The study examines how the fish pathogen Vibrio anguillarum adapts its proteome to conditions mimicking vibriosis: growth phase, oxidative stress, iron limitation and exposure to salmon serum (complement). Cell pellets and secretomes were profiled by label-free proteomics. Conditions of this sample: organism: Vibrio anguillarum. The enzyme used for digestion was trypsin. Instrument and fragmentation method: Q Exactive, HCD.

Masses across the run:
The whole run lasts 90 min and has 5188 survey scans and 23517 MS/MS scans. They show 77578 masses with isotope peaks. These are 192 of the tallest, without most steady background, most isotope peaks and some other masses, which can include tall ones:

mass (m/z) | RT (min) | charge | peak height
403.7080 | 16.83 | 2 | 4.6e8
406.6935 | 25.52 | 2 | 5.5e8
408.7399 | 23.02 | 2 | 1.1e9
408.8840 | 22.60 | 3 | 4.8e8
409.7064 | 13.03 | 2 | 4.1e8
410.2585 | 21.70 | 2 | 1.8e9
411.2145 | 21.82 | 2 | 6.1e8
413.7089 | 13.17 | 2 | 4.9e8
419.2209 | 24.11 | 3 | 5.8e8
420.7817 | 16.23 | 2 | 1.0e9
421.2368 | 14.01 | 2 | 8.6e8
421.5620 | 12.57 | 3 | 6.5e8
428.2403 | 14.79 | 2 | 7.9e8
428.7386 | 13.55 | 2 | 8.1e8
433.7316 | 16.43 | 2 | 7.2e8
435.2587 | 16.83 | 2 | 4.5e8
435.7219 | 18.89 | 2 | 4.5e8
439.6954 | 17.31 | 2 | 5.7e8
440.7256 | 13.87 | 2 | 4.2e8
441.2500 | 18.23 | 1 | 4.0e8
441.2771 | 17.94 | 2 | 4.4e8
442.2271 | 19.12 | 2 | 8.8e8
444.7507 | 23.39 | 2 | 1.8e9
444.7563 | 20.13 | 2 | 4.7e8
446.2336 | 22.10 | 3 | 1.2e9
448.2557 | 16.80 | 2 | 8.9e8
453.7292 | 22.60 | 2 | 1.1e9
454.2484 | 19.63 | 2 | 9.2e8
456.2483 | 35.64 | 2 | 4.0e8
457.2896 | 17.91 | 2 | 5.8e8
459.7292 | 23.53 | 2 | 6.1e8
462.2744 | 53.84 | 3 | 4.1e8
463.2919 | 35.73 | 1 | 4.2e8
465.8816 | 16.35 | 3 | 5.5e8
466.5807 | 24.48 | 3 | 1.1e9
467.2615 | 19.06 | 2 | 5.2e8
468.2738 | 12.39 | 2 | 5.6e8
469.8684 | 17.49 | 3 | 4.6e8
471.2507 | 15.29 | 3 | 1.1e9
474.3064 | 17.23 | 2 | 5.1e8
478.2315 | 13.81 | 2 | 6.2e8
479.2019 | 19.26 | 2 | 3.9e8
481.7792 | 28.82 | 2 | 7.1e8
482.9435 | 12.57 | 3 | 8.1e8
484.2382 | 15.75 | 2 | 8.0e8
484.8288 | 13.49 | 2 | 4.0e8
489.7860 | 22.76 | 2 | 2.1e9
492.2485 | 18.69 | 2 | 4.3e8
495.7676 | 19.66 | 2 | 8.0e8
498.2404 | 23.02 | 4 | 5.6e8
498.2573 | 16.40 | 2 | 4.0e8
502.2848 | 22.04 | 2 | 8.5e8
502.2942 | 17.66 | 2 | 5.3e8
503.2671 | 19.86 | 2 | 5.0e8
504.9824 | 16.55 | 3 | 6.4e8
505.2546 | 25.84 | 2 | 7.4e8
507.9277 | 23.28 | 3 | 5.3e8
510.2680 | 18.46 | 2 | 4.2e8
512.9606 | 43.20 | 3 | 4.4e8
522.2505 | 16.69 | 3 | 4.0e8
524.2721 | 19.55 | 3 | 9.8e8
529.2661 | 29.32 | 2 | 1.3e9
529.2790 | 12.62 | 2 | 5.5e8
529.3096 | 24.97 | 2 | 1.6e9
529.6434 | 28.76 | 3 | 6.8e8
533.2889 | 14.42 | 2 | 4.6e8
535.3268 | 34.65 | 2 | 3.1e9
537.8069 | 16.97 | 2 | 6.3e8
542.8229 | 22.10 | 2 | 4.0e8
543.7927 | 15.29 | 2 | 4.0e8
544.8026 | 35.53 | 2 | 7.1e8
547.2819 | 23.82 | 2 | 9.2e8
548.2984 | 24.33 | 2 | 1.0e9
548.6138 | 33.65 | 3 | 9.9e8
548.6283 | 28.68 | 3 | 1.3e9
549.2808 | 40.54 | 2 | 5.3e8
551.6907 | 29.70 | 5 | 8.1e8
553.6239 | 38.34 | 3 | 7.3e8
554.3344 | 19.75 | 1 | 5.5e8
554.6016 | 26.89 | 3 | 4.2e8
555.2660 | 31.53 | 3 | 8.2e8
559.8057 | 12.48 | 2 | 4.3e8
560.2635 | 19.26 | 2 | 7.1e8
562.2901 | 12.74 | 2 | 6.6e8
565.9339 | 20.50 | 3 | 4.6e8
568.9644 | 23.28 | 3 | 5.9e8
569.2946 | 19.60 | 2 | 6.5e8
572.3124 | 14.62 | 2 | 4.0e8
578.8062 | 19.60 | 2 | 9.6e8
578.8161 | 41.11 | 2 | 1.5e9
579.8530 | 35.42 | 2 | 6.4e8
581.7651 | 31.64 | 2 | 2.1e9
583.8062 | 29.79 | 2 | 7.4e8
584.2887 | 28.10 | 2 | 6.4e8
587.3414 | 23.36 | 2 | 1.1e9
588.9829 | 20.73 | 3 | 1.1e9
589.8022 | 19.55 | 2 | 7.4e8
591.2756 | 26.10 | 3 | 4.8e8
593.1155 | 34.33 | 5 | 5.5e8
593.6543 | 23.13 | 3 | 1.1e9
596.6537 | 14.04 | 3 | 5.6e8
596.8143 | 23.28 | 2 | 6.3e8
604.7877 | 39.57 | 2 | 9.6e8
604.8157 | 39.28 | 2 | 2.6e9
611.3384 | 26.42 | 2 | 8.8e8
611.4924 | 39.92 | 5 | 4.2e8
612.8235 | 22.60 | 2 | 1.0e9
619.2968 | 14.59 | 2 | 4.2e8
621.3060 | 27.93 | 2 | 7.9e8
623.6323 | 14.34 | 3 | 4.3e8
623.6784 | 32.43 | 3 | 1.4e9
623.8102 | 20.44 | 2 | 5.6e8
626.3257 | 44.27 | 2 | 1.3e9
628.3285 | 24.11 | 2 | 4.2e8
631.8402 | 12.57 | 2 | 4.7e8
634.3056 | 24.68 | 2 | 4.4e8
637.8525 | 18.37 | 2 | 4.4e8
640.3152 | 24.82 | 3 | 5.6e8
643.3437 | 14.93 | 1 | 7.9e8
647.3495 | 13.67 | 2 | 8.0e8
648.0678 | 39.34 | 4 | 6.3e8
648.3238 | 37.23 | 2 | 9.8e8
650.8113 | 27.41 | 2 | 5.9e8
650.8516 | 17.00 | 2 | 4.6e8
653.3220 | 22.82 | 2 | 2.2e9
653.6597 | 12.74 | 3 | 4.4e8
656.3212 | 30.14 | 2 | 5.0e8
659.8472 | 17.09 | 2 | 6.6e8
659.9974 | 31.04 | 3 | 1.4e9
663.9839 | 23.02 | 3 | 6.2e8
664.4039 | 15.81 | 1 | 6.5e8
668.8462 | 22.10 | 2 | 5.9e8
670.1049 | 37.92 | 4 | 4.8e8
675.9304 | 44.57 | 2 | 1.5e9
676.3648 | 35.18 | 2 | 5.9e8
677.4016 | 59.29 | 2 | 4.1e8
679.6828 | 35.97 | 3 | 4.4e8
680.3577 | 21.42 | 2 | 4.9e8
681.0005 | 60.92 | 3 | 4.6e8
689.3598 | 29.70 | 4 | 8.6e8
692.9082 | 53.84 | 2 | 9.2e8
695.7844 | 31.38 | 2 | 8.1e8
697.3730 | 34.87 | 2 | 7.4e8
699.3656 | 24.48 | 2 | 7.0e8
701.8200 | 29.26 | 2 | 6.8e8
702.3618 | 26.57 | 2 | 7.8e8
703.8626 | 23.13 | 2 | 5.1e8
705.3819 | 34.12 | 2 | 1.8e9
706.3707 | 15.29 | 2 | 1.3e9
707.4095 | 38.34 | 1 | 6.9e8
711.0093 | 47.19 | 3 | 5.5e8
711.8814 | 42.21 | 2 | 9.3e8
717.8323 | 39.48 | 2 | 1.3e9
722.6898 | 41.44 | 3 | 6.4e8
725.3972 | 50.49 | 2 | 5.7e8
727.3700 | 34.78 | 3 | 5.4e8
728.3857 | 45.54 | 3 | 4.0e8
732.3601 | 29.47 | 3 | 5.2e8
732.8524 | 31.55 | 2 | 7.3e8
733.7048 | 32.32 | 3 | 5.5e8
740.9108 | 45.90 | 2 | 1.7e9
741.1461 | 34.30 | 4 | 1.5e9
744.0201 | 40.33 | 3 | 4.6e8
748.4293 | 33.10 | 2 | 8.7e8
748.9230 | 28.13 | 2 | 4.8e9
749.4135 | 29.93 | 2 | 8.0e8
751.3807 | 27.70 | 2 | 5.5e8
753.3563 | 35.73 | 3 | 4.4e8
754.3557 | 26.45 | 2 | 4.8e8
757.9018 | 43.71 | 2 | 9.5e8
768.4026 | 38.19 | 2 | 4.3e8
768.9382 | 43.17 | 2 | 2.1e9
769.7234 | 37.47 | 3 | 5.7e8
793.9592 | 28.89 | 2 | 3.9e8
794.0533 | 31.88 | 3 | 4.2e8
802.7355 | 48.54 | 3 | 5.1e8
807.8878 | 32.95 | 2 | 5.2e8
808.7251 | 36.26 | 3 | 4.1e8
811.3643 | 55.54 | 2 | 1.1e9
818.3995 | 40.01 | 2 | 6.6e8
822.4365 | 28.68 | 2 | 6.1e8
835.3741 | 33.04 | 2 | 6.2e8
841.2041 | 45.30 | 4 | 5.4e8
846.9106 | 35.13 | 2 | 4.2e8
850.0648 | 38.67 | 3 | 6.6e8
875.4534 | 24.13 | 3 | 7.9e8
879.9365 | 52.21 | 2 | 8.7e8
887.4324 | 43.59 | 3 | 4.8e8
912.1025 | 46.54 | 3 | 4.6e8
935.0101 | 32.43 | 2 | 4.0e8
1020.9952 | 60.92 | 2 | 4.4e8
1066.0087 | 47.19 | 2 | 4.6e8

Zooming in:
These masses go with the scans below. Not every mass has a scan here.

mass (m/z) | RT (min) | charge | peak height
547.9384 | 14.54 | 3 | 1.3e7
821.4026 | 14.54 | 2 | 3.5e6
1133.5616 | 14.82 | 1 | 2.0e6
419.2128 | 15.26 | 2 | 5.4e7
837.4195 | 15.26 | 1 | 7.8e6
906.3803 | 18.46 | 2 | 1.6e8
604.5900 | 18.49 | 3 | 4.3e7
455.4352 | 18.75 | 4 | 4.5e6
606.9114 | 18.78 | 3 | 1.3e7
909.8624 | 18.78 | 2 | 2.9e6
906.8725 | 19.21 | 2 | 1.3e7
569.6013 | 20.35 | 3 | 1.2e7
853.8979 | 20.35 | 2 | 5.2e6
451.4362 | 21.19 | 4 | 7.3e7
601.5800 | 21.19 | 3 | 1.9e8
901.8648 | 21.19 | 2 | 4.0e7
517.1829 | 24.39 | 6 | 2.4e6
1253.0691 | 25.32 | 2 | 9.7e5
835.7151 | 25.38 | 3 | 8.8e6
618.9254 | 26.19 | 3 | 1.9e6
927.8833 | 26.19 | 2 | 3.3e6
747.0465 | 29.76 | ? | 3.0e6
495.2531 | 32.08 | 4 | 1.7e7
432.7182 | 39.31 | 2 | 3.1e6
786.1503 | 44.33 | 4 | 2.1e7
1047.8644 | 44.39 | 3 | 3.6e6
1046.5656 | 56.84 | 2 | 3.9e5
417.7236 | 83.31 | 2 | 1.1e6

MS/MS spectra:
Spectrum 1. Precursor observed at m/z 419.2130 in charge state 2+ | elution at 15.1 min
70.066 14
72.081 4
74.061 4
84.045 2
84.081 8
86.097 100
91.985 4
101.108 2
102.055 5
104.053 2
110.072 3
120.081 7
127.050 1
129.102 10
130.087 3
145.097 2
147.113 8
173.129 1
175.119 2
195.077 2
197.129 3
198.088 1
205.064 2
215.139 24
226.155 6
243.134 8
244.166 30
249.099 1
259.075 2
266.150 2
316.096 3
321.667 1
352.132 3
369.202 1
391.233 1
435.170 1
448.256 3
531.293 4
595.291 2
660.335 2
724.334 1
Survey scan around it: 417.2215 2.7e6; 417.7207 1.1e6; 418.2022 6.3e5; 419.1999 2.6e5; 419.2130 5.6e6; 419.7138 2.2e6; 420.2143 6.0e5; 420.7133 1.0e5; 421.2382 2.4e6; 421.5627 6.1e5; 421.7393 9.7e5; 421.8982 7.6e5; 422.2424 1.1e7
Labelled peaks: 147.113: y1, 244.166: y2, 391.233: y3, 448.256: y4, 595.291: y5, 724.334: y6, 243.134: b2, 129.102: y1-H2O, 130.087: y1-NH3, 226.155: y2-H2O, 531.293: y5-CH4SO, 660.335: y6-CH4SO, 215.139: a2, 205.064: internal M(+15.99)G, 352.132: internal M(+15.99)GF, 70.066: imm P, 84.045: imm E-H2O, 84.081: imm K-NH3, 86.097: imm L/I, 101.108: imm K, 102.055: imm E, 104.053: imm M, 120.081: imm F
Proposed peptide: LEM(+15.99)GFPK
Probability correct: 0.99
Also possible: none close

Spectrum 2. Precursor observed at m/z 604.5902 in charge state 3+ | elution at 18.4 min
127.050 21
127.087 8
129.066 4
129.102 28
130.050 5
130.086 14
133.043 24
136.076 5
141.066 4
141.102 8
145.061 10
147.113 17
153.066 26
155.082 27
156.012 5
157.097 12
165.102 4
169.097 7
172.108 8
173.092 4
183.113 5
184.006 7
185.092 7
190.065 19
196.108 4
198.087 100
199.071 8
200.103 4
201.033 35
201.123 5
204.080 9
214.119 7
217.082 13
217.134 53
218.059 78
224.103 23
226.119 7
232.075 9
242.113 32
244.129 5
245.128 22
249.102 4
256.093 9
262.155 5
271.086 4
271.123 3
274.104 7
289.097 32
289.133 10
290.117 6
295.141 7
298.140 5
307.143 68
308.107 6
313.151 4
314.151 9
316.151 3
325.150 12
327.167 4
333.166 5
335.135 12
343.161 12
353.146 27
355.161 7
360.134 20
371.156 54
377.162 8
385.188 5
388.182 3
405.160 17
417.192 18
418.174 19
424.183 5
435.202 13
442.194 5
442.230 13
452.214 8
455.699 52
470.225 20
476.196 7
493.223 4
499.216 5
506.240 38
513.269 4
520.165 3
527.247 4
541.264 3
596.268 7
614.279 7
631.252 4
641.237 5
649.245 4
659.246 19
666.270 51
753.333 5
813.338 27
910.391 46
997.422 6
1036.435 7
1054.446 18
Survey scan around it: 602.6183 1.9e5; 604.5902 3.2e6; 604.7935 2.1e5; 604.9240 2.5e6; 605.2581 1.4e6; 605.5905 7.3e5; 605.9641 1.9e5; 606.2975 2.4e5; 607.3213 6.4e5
Labelled peaks: 147.113: y1, 307.143: y2, 435.202: y3, 506.240: y4, 666.270: y5, 813.338: y6, 910.391: y7, 455.699: y7²⁺, 997.422: y8, 499.216: y8²⁺, 1054.446: y9, 218.059: b2, 289.097: b3, 659.246: b7, 129.102: y1-H2O, 130.086: y1-NH3, 289.133: y2-H2O, 290.117: y2-NH3, 417.192: y3-H2O, 418.174: y3-NH3, 649.245: y5-NH3, 1036.435: y9-H2O, 753.333: y14-H2O²⁺, 271.086: b3-H2O, 641.237: b7-H2O, 190.065: a2, 631.252: a7, 224.103: internal PGS-H2O, 226.119: internal APG, 242.113: internal PGS, 244.129: internal VGS, 256.093: internal GSE-H2O, 274.104: internal GSE, 298.140: internal SEV-H2O, 313.151: internal APGS, 316.151: internal SEV, 360.134: internal C(+57.02)AQ, 371.156: internal PGSE, 405.160: internal PFC(+57.02), 470.225: internal PGSEV, 476.196: internal PFC(+57.02)A, 520.165: internal C(+57.02)AQC(+57.02), 527.247: internal PGSEVG, 133.043: imm C(cam)
Proposed peptide: GC(+57.02)APGSEVGSPFC(+57.02)AQC(+57.02)K
Probability correct: 0.99
Also possible: none close

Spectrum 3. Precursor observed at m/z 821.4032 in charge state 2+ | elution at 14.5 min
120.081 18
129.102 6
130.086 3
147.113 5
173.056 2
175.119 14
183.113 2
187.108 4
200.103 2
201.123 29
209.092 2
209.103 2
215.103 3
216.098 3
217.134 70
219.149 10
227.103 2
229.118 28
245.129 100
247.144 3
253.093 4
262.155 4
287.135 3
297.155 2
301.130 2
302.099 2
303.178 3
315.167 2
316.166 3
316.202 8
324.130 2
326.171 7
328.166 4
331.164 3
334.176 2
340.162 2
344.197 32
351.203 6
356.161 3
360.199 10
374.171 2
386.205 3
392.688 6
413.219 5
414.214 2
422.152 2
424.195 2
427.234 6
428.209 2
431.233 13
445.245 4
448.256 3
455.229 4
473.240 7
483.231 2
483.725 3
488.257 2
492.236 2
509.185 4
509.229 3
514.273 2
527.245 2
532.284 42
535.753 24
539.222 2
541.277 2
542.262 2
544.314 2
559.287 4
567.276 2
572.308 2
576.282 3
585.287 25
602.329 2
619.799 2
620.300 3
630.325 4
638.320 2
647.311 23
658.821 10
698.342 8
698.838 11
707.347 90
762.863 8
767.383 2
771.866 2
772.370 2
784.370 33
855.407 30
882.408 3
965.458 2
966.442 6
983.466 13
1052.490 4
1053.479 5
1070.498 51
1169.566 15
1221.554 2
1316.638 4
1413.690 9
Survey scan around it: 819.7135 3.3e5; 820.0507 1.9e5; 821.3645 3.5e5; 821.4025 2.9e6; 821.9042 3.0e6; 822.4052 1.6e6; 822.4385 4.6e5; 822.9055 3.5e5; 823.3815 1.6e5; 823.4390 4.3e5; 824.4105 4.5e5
Labelled peaks: 175.119: y1, 303.178: y2, 360.199: y3, 431.233: y4, 532.284: y5, 647.311: y6, 784.370: y7, 392.688: y7²⁺, 855.407: y8, 428.209: y8²⁺, 983.466: y9, 492.236: y9²⁺, 1070.498: y10, 535.753: y10²⁺, 1169.566: y11, 585.287: y11²⁺, 1316.638: y12, 658.821: y12²⁺, 1413.690: y13, 707.347: y13²⁺, 771.866: y14²⁺, 229.118: b2, 326.171: b3, 473.240: b4, 572.308: b5, 414.214: y4-NH3, 514.273: y5-H2O, 965.458: y9-H2O, 966.442: y9-NH3, 483.231: y9-H2O²⁺, 483.725: y9-NH3²⁺, 1052.490: y10-H2O, 1053.479: y10-NH3, 527.245: y10-NH3²⁺, 576.282: y11-H2O²⁺, 698.342: y13-H2O²⁺, 698.838: y13-NH3²⁺, 762.863: y14-H2O²⁺, 455.229: b4-H2O, 201.123: a2, 445.245: a4, 544.314: a5, 187.108: internal VS, 200.103: internal QA, 209.092: internal EP-H2O, 209.103: internal AH, 216.098: internal SQ, 217.134: internal PF-CO, 219.149: internal FV-CO, 227.103: internal EP, 245.129: internal PF, 247.144: internal FV, 253.093: internal HD, 287.135: internal SQA, 297.155: internal VSQ-H2O, 315.167: internal VSQ, 316.166: internal FVS-H2O, 324.130: internal AHD, 334.176: internal FVS, 344.197: internal PFV, 356.161: internal EPF-H2O, 374.171: internal EPF, 386.205: internal VSQA, 424.195: internal SQAH, 559.287: internal PFVSQ, 630.325: internal PFVSQA, 120.081: imm F, 772.370: y14²⁺ M+1
Proposed peptide: VEPFVSQAHDTAGQR
Probability correct: 0.99
Also possible: none close

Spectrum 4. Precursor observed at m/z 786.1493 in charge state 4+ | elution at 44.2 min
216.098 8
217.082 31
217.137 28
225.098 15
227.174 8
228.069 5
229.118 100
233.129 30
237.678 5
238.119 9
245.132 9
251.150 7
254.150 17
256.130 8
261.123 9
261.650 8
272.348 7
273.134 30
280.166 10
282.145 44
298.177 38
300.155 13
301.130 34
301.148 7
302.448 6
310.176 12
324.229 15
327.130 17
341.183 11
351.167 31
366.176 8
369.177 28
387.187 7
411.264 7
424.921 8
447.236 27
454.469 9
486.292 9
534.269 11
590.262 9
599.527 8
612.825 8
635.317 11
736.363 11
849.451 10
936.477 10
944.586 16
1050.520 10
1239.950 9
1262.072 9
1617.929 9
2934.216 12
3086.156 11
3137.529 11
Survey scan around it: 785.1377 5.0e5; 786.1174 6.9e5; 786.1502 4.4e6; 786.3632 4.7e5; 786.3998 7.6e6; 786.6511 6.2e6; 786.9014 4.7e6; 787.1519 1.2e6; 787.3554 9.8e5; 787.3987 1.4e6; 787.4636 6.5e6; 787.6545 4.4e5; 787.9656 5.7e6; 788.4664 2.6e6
Labelled peaks: 310.176: y2, 447.236: y3, 534.269: y4, 635.317: y5, 736.363: y6, 849.451: y7, 936.477: y8, 1050.520: y9, 229.118: b2, 300.155: b3, 387.187: b4, 282.145: b3-H2O, 369.177: b4-H2O, 238.119: internal ASP-H2O, 256.130: internal ASP, 280.166: internal SPL-H2O, 298.177: internal SPL, 301.148: internal VNS, 324.229: internal PLL, 327.130: internal PDN, 366.176: internal DLH, 411.264: internal SPLL
Proposed peptide: EVASPLLSEVDLHYPDNLVNSLTTSHYK
Probability correct: 0.90
Also possible: none close

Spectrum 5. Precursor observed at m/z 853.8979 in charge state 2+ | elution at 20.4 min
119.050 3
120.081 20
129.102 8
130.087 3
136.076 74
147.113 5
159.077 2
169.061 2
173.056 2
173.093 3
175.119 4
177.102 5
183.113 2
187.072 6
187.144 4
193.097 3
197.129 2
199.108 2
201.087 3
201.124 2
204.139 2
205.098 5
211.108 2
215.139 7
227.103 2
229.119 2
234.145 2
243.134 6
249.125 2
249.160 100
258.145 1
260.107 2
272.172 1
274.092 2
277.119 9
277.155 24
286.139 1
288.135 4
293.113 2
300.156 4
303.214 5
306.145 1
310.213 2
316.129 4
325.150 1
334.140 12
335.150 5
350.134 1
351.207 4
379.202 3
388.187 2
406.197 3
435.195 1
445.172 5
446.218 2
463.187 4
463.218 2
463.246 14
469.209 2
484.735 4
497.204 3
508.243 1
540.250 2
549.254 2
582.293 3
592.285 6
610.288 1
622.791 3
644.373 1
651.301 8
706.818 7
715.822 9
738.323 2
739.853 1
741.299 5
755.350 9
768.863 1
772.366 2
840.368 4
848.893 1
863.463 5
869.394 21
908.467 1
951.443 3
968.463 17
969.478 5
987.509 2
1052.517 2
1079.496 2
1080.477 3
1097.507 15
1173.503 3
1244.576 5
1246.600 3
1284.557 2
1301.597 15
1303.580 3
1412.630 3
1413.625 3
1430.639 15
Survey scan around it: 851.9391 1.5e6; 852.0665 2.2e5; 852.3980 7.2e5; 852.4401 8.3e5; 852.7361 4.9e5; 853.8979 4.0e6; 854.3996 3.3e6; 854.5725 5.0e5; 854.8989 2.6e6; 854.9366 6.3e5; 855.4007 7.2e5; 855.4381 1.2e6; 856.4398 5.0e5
Labelled peaks: 147.113: y1, 303.214: y2, 463.246: y3, 592.285: y4, 755.350: y5, 869.394: y6, 968.463: y7, 484.735: y7²⁺, 1097.507: y8, 549.254: y8²⁺, 1244.576: y9, 622.791: y9²⁺, 1301.597: y10, 651.301: y10²⁺, 1430.639: y11, 715.822: y11²⁺, 772.366: y12²⁺, 277.155: b2, 406.197: b3, 463.218: b4, 610.288: b5, 129.102: y1-H2O, 130.087: y1-NH3, 446.218: y3-NH3, 738.323: y5-NH3, 951.443: y7-NH3, 1079.496: y8-H2O, 1080.477: y8-NH3, 540.250: y8-H2O²⁺, 1284.557: y10-NH3, 1412.630: y11-H2O, 706.818: y11-H2O²⁺, 388.187: b3-H2O, 249.160: a2, 582.293: a5, 159.077: internal EG-CO, 169.061: internal EG-H2O, 177.102: internal GF-CO, 187.072: internal EG, 201.124: internal EV-CO, 205.098: internal GF, 211.108: internal EV-H2O, 215.139: internal IE-CO, 229.119: internal EV, 243.134: internal IE, 249.125: internal FE-CO, 277.119: internal FE, 293.113: internal YE, 300.156: internal IEG, 316.129: internal EGF-H2O, 334.140: internal EGF, 120.081: imm F, 136.076: imm Y, 1413.625: y11-H2O M+1
Proposed peptide: YIEGFEVNYEC(+57.02)RK
Probability correct: 0.99
Also possible: none close

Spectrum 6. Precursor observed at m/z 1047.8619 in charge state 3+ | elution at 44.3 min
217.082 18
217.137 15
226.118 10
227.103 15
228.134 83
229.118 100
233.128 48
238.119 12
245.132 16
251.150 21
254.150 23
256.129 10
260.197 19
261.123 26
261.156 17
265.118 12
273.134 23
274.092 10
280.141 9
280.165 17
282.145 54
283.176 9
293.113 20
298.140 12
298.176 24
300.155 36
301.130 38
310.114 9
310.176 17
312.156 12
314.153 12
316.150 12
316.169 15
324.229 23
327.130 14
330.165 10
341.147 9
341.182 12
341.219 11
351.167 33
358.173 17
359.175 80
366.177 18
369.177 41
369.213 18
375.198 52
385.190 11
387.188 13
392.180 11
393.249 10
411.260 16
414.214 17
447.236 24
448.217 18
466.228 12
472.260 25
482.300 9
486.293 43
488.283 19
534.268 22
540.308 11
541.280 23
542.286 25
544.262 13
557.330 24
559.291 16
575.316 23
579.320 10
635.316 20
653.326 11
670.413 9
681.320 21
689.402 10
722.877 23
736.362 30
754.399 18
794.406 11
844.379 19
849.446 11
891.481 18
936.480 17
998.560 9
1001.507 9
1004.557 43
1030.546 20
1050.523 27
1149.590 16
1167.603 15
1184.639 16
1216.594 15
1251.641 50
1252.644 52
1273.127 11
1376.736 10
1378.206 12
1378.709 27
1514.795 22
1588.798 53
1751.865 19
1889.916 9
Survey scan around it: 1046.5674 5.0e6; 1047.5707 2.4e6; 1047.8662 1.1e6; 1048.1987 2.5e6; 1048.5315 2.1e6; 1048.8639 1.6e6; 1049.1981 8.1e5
The same neutral mass as scan 4, in a different charge state and at about the same time. The peaks in common include that scan's y2, y3, y4, y5, y6, y7, y8 and y9.
Labelled peaks: 310.176: y2, 447.236: y3, 534.268: y4, 635.316: y5, 736.362: y6, 849.446: y7, 936.480: y8, 1050.523: y9, 1149.590: y10, 1588.798: y14, 1751.865: y15, 1001.507: y17²⁺, 1216.594: y21²⁺, 1273.127: y22²⁺, 1378.206: y24²⁺, 229.118: b2, 300.155: b3, 387.188: b4, 282.145: b3-H2O, 369.177: b4-H2O, 466.228: b5-H2O, 579.320: b6-H2O, 238.119: internal ASP-H2O, 256.129: internal ASP, 280.165: internal SPL-H2O, 298.140: internal SEV-H2O, 298.176: internal SPL, 312.156: internal LSE-H2O, 316.150: internal SEV, 324.229: internal PLL, 327.130: internal PDN, 330.165: internal LSE, 366.177: internal DLH, 369.213: internal ASPL, 411.260: internal SPLL, 414.214: internal LHY, 653.326: internal PDNLVN, 1378.709: y24²⁺ M+1
Proposed peptide: EVASPLLSEVDLHYPDNLVNSLTTSHYK
Probability correct: 0.99
Also possible: none close

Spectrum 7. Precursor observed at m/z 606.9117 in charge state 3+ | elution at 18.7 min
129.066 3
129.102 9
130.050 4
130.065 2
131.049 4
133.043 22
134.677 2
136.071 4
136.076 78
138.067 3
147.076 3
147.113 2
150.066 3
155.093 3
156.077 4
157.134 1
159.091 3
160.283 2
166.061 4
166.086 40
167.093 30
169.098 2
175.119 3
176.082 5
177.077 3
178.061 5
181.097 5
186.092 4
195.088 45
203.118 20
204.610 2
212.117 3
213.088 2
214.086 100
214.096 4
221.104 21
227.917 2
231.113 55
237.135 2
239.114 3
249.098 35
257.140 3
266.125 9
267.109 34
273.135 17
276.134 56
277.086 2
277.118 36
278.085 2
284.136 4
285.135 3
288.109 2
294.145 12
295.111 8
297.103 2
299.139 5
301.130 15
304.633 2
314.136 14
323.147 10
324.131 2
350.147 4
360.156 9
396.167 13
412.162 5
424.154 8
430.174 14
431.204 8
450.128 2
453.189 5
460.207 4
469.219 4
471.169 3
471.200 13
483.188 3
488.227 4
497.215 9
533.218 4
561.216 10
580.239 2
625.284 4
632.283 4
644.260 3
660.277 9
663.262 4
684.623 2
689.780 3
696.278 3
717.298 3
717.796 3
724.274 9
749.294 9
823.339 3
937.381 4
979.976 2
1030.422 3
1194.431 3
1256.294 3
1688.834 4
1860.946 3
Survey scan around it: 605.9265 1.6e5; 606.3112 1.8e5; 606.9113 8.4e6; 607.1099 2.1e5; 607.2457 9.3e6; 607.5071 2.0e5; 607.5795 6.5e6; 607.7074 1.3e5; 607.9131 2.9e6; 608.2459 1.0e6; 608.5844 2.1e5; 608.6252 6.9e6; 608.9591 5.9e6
Labelled peaks: 166.086: y1, 294.145: y2, 431.204: y3, 488.227: y4, 625.284: y5, 295.111: b2, 424.154: b3, 561.216: b4, 724.274: b5, 1194.431: b8, 276.134: y2-H2O, 277.118: y2-NH3, 471.200: y4-NH3, 304.633: y5-NH3²⁺, 689.780: y10-NH3²⁺, 231.113: b2-CH4SO, 360.156: b3-CH4SO, 497.215: b4-CH4SO, 660.277: b5-CH4SO, 823.339: b6-CH4SO, 533.218: a4, 696.278: a5, 323.147: internal GHQ, 412.162: internal EHY-H2O, 430.174: internal EHY, 460.207: internal HGHQ, 471.169: internal YC(+57.02)F, 133.043: imm C(cam), 136.076: imm Y
Proposed peptide: FM(+15.99)EHYYC(+57.02)FHGHQF
Probability correct: 0.99
Also possible: none close

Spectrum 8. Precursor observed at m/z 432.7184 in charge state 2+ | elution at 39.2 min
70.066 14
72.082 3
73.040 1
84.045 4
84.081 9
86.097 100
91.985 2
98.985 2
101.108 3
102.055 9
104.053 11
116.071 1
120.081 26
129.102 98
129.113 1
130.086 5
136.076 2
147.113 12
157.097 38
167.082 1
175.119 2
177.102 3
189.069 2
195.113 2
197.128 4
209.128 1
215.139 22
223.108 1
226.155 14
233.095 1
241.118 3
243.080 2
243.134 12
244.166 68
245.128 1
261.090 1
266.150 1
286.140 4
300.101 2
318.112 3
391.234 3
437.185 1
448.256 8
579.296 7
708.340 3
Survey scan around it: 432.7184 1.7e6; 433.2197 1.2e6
Relative to scan 1, this peptide measures about 27.01 Da heavier. Recurring here: that scan's y1, y2, y3 and y4.
Labelled peaks: 147.113: y1, 244.166: y2, 391.234: y3, 448.256: y4, 579.296: y5, 708.340: y6, 157.097: b1, 286.140: b2, 130.086: y1-NH3, 226.155: y2-H2O, 129.102: a1, 189.069: internal MG, 233.095: internal EM-CO, 243.080: internal EM-H2O, 245.128: internal FP, 261.090: internal EM, 300.101: internal EMG-H2O, 318.112: internal EMG, 70.066: imm P, 84.045: imm E-H2O, 84.081: imm K-NH3, 86.097: imm L/I, 101.108: imm K, 102.055: imm E, 104.053: imm M, 120.081: imm F
Proposed peptide: (+43.01)-LEMGFPK
Probability correct: 0.90
Also possible: none close

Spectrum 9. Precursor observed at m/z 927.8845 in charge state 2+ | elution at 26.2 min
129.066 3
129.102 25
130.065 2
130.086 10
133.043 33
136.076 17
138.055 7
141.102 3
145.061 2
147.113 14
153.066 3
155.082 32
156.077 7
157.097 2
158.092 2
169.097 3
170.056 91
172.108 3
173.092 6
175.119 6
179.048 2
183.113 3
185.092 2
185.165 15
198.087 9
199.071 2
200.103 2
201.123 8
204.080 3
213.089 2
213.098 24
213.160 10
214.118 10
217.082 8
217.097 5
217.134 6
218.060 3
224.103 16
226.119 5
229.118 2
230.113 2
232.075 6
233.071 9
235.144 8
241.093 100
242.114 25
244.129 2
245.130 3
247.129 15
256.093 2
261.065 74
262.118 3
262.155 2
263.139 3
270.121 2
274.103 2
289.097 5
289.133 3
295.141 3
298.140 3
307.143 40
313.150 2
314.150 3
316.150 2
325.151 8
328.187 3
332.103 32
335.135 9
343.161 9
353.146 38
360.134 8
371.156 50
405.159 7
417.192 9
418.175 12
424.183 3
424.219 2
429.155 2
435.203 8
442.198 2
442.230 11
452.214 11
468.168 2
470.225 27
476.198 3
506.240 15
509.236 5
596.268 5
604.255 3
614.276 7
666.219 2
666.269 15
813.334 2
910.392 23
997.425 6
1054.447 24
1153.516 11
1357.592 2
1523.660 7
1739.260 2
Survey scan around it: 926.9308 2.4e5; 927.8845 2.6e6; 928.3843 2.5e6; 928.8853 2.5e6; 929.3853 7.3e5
Relative to scan 2, the neutral mass is about 43.01 Da heavier. Recurring here: scan 2's y2, y3, y4, y5, y6, y7, y8 and y9. Shifted by that mass: scan 2's b2 to 261.065, b3 to 332.103.
Labelled peaks: 147.113: y1, 307.143: y2, 435.203: y3, 506.240: y4, 666.269: y5, 813.334: y6, 910.392: y7, 997.425: y8, 1054.447: y9, 1153.516: y10, 1523.660: y14, 261.065: b2, 332.103: b3, 429.155: b4, 129.102: y1-H2O, 130.086: y1-NH3, 289.133: y2-H2O, 417.192: y3-H2O, 418.175: y3-NH3, 468.168: b5-H2O, 233.071: a2, 224.103: internal PGS-H2O, 226.119: internal APG, 242.114: internal PGS, 244.129: internal VGS, 256.093: internal GSE-H2O, 274.103: internal GSE, 298.140: internal SEV-H2O, 313.150: internal APGS, 316.150: internal SEV, 360.134: internal C(+57.02)AQ, 371.156: internal PGSE, 405.159: internal PFC(+57.02), 470.225: internal PGSEV, 476.198: internal PFC(+57.02)A, 604.255: internal PFC(+57.02)AQ, 133.043: imm C(cam)
Proposed peptide: (+43.01)-GC(+57.02)APGSEVGSPFC(+57.02)AQC(+57.02)K
Probability correct: 0.90
Also possible: none close

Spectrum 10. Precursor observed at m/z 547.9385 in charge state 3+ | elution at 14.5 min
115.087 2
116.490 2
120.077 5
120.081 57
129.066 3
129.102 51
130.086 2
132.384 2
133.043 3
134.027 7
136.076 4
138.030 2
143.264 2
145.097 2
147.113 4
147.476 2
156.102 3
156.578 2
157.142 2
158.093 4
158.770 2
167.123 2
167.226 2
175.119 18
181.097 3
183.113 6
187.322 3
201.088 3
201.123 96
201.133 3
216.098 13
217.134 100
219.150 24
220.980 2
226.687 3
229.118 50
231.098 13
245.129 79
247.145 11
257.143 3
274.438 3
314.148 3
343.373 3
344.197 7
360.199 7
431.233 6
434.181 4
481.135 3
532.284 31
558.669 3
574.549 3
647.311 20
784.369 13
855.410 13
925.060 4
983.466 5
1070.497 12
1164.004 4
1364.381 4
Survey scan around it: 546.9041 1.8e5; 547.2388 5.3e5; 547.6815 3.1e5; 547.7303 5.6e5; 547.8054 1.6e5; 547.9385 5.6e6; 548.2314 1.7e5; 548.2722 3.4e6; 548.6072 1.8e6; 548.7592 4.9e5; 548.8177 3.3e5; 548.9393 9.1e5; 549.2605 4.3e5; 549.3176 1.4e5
The same neutral mass as scan 3, at another charge and at about the same time. Recurring here: scan 3's y3, y4, y5, y6, y7, y8, y9 and y10.
Labelled peaks: 175.119: y1, 360.199: y3, 431.233: y4, 532.284: y5, 647.311: y6, 784.369: y7, 855.410: y8, 983.466: y9, 1070.497: y10, 229.118: b2, 158.093: y1-NH3, 201.123: a2, 129.066: internal AG, 216.098: internal SQ, 217.134: internal PF-CO, 219.150: internal FV-CO, 245.129: internal PF, 247.145: internal FV, 344.197: internal PFV, 120.081: imm F
Proposed peptide: VEPFVSQAHDTAGQR
Probability correct: 0.99
Also possible: none close

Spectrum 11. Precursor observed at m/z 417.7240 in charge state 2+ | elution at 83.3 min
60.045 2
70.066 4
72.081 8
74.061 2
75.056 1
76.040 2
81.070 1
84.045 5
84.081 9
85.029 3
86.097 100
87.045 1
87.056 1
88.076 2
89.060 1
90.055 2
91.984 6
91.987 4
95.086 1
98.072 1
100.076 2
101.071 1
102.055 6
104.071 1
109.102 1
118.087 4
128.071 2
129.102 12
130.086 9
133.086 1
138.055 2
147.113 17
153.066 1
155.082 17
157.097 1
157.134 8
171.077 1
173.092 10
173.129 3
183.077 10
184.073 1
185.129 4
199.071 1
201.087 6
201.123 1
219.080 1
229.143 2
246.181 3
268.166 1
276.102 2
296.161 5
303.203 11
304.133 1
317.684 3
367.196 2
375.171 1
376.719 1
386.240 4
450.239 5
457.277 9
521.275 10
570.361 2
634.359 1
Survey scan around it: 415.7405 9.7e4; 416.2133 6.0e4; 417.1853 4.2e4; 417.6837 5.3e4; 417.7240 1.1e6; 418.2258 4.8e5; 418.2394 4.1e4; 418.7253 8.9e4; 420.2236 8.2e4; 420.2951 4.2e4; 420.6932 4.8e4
Labelled peaks: none
Proposed peptide: no peptide assigned

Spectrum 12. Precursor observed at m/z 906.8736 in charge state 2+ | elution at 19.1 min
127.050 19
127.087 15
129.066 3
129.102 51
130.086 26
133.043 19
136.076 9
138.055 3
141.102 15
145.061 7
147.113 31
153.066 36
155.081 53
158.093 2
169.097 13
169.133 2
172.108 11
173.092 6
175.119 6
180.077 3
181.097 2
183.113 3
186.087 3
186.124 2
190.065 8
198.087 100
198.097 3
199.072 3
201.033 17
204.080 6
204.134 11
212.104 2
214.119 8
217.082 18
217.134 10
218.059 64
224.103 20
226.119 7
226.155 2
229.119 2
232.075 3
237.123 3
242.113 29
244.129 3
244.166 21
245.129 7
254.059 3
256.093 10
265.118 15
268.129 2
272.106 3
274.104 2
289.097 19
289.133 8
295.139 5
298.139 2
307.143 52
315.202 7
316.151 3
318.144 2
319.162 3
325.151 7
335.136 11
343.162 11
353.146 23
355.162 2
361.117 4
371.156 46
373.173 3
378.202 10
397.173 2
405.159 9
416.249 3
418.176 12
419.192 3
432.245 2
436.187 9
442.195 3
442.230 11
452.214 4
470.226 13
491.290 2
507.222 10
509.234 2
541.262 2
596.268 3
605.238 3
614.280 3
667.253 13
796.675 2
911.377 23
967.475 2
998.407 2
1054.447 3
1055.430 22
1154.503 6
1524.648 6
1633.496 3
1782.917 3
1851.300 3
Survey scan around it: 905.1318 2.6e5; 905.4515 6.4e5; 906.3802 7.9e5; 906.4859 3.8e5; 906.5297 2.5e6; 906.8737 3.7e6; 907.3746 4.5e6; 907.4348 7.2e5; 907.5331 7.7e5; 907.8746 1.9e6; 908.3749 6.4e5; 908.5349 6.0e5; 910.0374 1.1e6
Against scan 2, this peptide measures about 0.98 Da heavier. The peaks in common include that scan's b2, b3, y1 and y2. Shifted by that mass: that scan's y3 to 436.187, y4 to 507.222, y5 to 667.253, y7 to 911.377, y8 to 998.407.
Labelled peaks: 147.113: y1, 307.143: y2, 436.187: y3, 507.222: y4, 667.253: y5, 911.377: y7, 998.407: y8, 1055.430: y9, 1154.503: y10, 1524.648: y14, 218.059: b2, 289.097: b3, 129.102: y1-H2O, 130.086: y1-NH3, 289.133: y2-H2O, 418.176: y3-H2O, 190.065: a2, 224.103: internal PGS-H2O, 226.119: internal APG, 242.113: internal PGS, 244.129: internal VGS, 256.093: internal GSE-H2O, 274.104: internal GSE, 298.139: internal SEV-H2O, 316.151: internal SEV, 361.117: internal C(+57.02)AQ(+0.98), 371.156: internal PGSE, 373.173: internal GSEV, 405.159: internal PFC(+57.02), 470.226: internal PGSEV, 605.238: internal PFC(+57.02)AQ(+0.98), 133.043: imm C(cam)
Proposed peptide: GC(+57.02)APGSEVGSPFC(+57.02)AQ(+0.98)C(+57.02)K
Probability correct: 0.99
Also possible: none close

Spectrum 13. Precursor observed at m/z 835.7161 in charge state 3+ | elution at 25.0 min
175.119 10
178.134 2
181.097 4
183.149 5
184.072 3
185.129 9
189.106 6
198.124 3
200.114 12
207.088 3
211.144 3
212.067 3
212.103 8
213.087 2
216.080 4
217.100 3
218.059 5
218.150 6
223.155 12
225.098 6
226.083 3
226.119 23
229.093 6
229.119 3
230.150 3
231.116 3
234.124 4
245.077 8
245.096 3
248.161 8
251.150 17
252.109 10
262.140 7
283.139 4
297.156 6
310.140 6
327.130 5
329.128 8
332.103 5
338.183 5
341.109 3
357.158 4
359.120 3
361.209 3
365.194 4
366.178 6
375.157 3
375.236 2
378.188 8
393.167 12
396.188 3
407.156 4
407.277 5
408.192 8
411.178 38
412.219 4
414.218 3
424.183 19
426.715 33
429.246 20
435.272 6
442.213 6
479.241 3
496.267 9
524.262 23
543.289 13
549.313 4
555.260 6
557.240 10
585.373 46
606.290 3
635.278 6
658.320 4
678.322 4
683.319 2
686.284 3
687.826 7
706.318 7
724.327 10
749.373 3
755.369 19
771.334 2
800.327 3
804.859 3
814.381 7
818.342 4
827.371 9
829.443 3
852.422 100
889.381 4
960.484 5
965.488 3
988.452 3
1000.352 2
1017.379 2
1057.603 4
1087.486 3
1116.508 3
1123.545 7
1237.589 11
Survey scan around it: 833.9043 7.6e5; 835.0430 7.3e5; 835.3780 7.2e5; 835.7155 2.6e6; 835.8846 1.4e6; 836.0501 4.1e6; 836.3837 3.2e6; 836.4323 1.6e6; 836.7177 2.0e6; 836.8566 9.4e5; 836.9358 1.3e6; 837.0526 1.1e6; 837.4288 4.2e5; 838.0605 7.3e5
Labelled peaks: 218.150: y2, 429.246: y4, 543.289: y5, 658.320: y6, 755.369: y7, 378.188: y7²⁺, 852.422: y8, 426.715: y8²⁺, 1116.508: y20²⁺, 411.178: b3, 524.262: b4, 749.373: b6, 1087.486: b19²⁺, 412.219: y4-NH3, 393.167: b3-H2O, 496.267: a4, 283.139: internal PNA, 310.140: internal PPD, 327.130: internal PDN, 329.128: internal PQC, 332.103: internal NNC, 338.183: internal SHI, 341.109: internal DEN-H2O, 359.120: internal DEN, 424.183: internal PPDN, 442.213: internal IPQC, 557.240: internal PQCID, 635.278: internal PPDNPN, 686.284: internal PQCIDE
Proposed peptide: WSHIPQCIDENNCIPPDNPNAK
Probability correct: 0.99
Also possible: none close

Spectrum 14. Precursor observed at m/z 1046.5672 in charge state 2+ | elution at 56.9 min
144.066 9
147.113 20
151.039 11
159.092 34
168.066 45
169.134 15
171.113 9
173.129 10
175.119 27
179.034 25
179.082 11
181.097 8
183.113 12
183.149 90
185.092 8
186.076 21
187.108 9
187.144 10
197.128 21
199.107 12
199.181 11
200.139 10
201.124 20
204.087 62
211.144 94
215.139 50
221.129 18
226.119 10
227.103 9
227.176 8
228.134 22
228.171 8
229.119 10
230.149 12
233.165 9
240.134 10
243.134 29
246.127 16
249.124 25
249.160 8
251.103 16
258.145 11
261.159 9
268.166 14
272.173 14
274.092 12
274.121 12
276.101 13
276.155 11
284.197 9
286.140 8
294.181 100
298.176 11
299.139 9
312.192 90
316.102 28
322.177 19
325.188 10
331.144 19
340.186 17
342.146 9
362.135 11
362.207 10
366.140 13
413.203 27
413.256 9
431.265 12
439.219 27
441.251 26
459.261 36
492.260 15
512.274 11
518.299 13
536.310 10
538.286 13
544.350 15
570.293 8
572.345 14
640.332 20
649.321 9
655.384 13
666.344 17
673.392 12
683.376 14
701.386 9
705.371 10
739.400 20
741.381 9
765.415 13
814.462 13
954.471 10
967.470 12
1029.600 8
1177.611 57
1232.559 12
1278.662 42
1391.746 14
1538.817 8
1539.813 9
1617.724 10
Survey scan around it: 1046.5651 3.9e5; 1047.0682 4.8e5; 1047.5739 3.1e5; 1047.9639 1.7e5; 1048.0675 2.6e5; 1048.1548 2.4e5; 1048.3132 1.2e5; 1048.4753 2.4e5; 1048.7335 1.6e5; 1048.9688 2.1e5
Labelled peaks: 147.113: y1, 276.155: y2, 439.219: y3, 538.286: y4, 666.344: y5, 765.415: y6, 967.470: y8, 1177.611: y10, 1278.662: y11, 1391.746: y12, 1538.817: y13, 243.134: b2, 340.186: b3, 701.386: b6, 814.462: b7, 258.145: y2-H2O, 649.321: y5-NH3, 322.177: b3-H2O, 536.310: b5-H2O, 683.376: b6-H2O, 215.139: a2, 312.192: a3, 673.392: a6, 298.176: internal PLS, 362.207: internal LTF, 413.203: internal PLSD, 459.261: internal PLTF, 512.274: internal PLSDV, 572.345: internal PLTFI, 640.332: internal PLSDVQ, 1539.813: y13 M+1
Proposed peptide: ELPLTFITPLSDVQVYEK
Probability correct: 0.99
Also possible: none close

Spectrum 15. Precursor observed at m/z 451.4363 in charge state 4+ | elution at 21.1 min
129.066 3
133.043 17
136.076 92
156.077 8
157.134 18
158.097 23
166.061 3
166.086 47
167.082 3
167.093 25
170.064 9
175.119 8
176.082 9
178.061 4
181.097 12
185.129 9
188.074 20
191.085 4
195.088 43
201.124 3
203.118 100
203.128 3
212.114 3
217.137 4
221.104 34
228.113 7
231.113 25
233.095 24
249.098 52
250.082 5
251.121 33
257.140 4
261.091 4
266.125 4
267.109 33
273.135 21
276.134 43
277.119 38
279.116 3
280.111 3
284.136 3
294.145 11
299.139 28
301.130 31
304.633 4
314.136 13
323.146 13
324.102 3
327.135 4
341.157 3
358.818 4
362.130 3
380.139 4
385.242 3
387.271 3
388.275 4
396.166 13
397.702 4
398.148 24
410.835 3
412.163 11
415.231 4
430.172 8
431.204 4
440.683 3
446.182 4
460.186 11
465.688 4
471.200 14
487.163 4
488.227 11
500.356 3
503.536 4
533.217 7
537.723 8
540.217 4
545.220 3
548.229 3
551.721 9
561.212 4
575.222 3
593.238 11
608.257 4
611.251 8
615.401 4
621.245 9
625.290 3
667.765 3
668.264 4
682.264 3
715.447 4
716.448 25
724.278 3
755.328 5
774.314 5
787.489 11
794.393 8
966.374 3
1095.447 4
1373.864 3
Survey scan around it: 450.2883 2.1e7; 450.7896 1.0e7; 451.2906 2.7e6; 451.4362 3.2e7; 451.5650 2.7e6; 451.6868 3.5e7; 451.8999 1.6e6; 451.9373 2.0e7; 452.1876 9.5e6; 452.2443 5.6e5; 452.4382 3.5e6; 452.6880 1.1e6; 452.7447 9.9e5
Compared with scan 7, this peptide measures about 16.00 Da lighter. Recurring here: that scan's y1, y2, y3, y4 and y5. Moved by the same mass: that scan's b2 to 279.116, b4 to 545.220.
Labelled peaks: 166.086: y1, 294.145: y2, 431.204: y3, 488.227: y4, 625.290: y5, 1095.447: y8, 548.229: y8²⁺, 279.116: b2, 545.220: b4, 276.134: y2-H2O, 277.119: y2-NH3, 471.200: y4-NH3, 608.257: y5-NH3, 304.633: y5-NH3²⁺, 755.328: y6-NH3, 621.245: y9-NH3²⁺, 251.121: a2, 323.146: internal GHQ, 380.139: internal MEH-H2O, 398.148: internal MEH, 412.163: internal EHY-H2O, 430.172: internal EHY, 487.163: internal YYC(+57.02), 561.212: internal MEHY, 593.238: internal EHYY, 133.043: imm C(cam), 136.076: imm Y
Proposed peptide: FMEHYYC(+57.02)FHGHQF
Probability correct: 0.99
Also possible: none close

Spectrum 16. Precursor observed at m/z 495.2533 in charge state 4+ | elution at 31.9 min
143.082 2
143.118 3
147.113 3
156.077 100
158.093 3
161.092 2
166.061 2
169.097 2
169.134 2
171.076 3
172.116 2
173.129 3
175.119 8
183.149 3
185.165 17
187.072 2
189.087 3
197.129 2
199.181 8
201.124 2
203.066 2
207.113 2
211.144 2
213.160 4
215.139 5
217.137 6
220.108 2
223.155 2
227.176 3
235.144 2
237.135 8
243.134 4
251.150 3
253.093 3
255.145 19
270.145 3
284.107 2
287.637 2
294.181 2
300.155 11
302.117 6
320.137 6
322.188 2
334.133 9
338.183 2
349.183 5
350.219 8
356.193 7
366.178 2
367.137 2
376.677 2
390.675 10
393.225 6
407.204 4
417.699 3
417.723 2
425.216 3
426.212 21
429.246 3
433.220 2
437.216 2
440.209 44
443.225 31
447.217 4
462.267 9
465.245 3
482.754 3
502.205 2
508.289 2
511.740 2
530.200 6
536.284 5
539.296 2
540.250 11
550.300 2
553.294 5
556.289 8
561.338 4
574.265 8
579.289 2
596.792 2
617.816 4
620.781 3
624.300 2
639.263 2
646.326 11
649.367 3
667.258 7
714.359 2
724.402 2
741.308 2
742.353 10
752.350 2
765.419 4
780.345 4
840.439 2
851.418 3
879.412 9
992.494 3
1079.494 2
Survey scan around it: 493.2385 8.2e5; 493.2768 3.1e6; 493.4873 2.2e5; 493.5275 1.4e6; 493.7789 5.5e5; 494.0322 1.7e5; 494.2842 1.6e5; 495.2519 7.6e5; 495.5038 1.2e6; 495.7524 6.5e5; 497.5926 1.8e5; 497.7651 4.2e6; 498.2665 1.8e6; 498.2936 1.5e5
Labelled peaks: 156.077: y1, 255.145: y2, 356.193: y3, 443.225: y4, 574.265: y5, 287.637: y5²⁺, 437.216: y8²⁺, 550.300: y10²⁺, 213.160: b2, 350.219: b3, 465.245: b4, 579.289: b5, 742.353: b6, 879.412: b7, 440.209: b7²⁺, 992.494: b8, 553.294: b9²⁺, 617.816: b10²⁺, 646.326: b11²⁺, 237.135: y2-H2O, 338.183: y3-H2O, 425.216: y4-H2O, 185.165: a2, 714.359: a6, 851.418: a7, 161.092: internal ST-CO, 171.076: internal ST-H2O, 173.129: internal TV-CO, 187.072: internal EG, 189.087: internal ST, 199.181: internal II-CO, 201.124: internal TV, 215.139: internal IE-CO, 223.155: internal IH-CO, 227.176: internal II, 243.134: internal IE, 251.150: internal IH, 253.093: internal HD, 300.155: internal IEG, 366.178: internal IHD, 367.137: internal HDN, 530.200: internal HDNY
Proposed peptide: VIHDNYHIIEGLMSTVH
Probability correct: 0.99
Also possible: none close

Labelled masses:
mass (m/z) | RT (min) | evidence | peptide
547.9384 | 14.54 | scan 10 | VEPFVSQAHDTAGQR
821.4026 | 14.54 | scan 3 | VEPFVSQAHDTAGQR
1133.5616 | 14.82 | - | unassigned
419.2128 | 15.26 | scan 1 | LEM(+15.99)GFPK
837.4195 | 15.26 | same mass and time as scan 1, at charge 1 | LEM(+15.99)GFPK
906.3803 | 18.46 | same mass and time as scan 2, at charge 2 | GC(+57.02)APGSEVGSPFC(+57.02)AQC(+57.02)K
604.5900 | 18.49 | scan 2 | GC(+57.02)APGSEVGSPFC(+57.02)AQC(+57.02)K
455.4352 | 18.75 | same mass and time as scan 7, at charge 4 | FM(+15.99)EHYYC(+57.02)FHGHQF
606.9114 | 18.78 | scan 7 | FM(+15.99)EHYYC(+57.02)FHGHQF
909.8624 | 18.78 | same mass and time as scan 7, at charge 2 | FM(+15.99)EHYYC(+57.02)FHGHQF
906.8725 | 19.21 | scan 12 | GC(+57.02)APGSEVGSPFC(+57.02)AQ(+0.98)C(+57.02)K
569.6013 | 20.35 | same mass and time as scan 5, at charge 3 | YIEGFEVNYEC(+57.02)RK
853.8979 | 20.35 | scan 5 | YIEGFEVNYEC(+57.02)RK
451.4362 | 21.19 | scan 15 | FMEHYYC(+57.02)FHGHQF
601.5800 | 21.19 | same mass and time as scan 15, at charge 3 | FMEHYYC(+57.02)FHGHQF
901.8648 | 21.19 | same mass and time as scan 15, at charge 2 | FMEHYYC(+57.02)FHGHQF
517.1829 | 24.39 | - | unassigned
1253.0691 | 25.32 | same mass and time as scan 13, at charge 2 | WSHIPQCIDENNCIPPDNPNAK
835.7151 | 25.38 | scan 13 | WSHIPQCIDENNCIPPDNPNAK
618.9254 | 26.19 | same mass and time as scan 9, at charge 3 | (+43.01)-GC(+57.02)APGSEVGSPFC(+57.02)AQC(+57.02)K
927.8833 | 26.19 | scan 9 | (+43.01)-GC(+57.02)APGSEVGSPFC(+57.02)AQC(+57.02)K
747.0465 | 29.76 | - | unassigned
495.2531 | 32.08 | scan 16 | VIHDNYHIIEGLMSTVH
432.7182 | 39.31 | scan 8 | (+43.01)-LEMGFPK
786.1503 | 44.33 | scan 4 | EVASPLLSEVDLHYPDNLVNSLTTSHYK
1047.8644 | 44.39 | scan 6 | EVASPLLSEVDLHYPDNLVNSLTTSHYK
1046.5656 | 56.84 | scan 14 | ELPLTFITPLSDVQVYEK
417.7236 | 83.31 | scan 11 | unassigned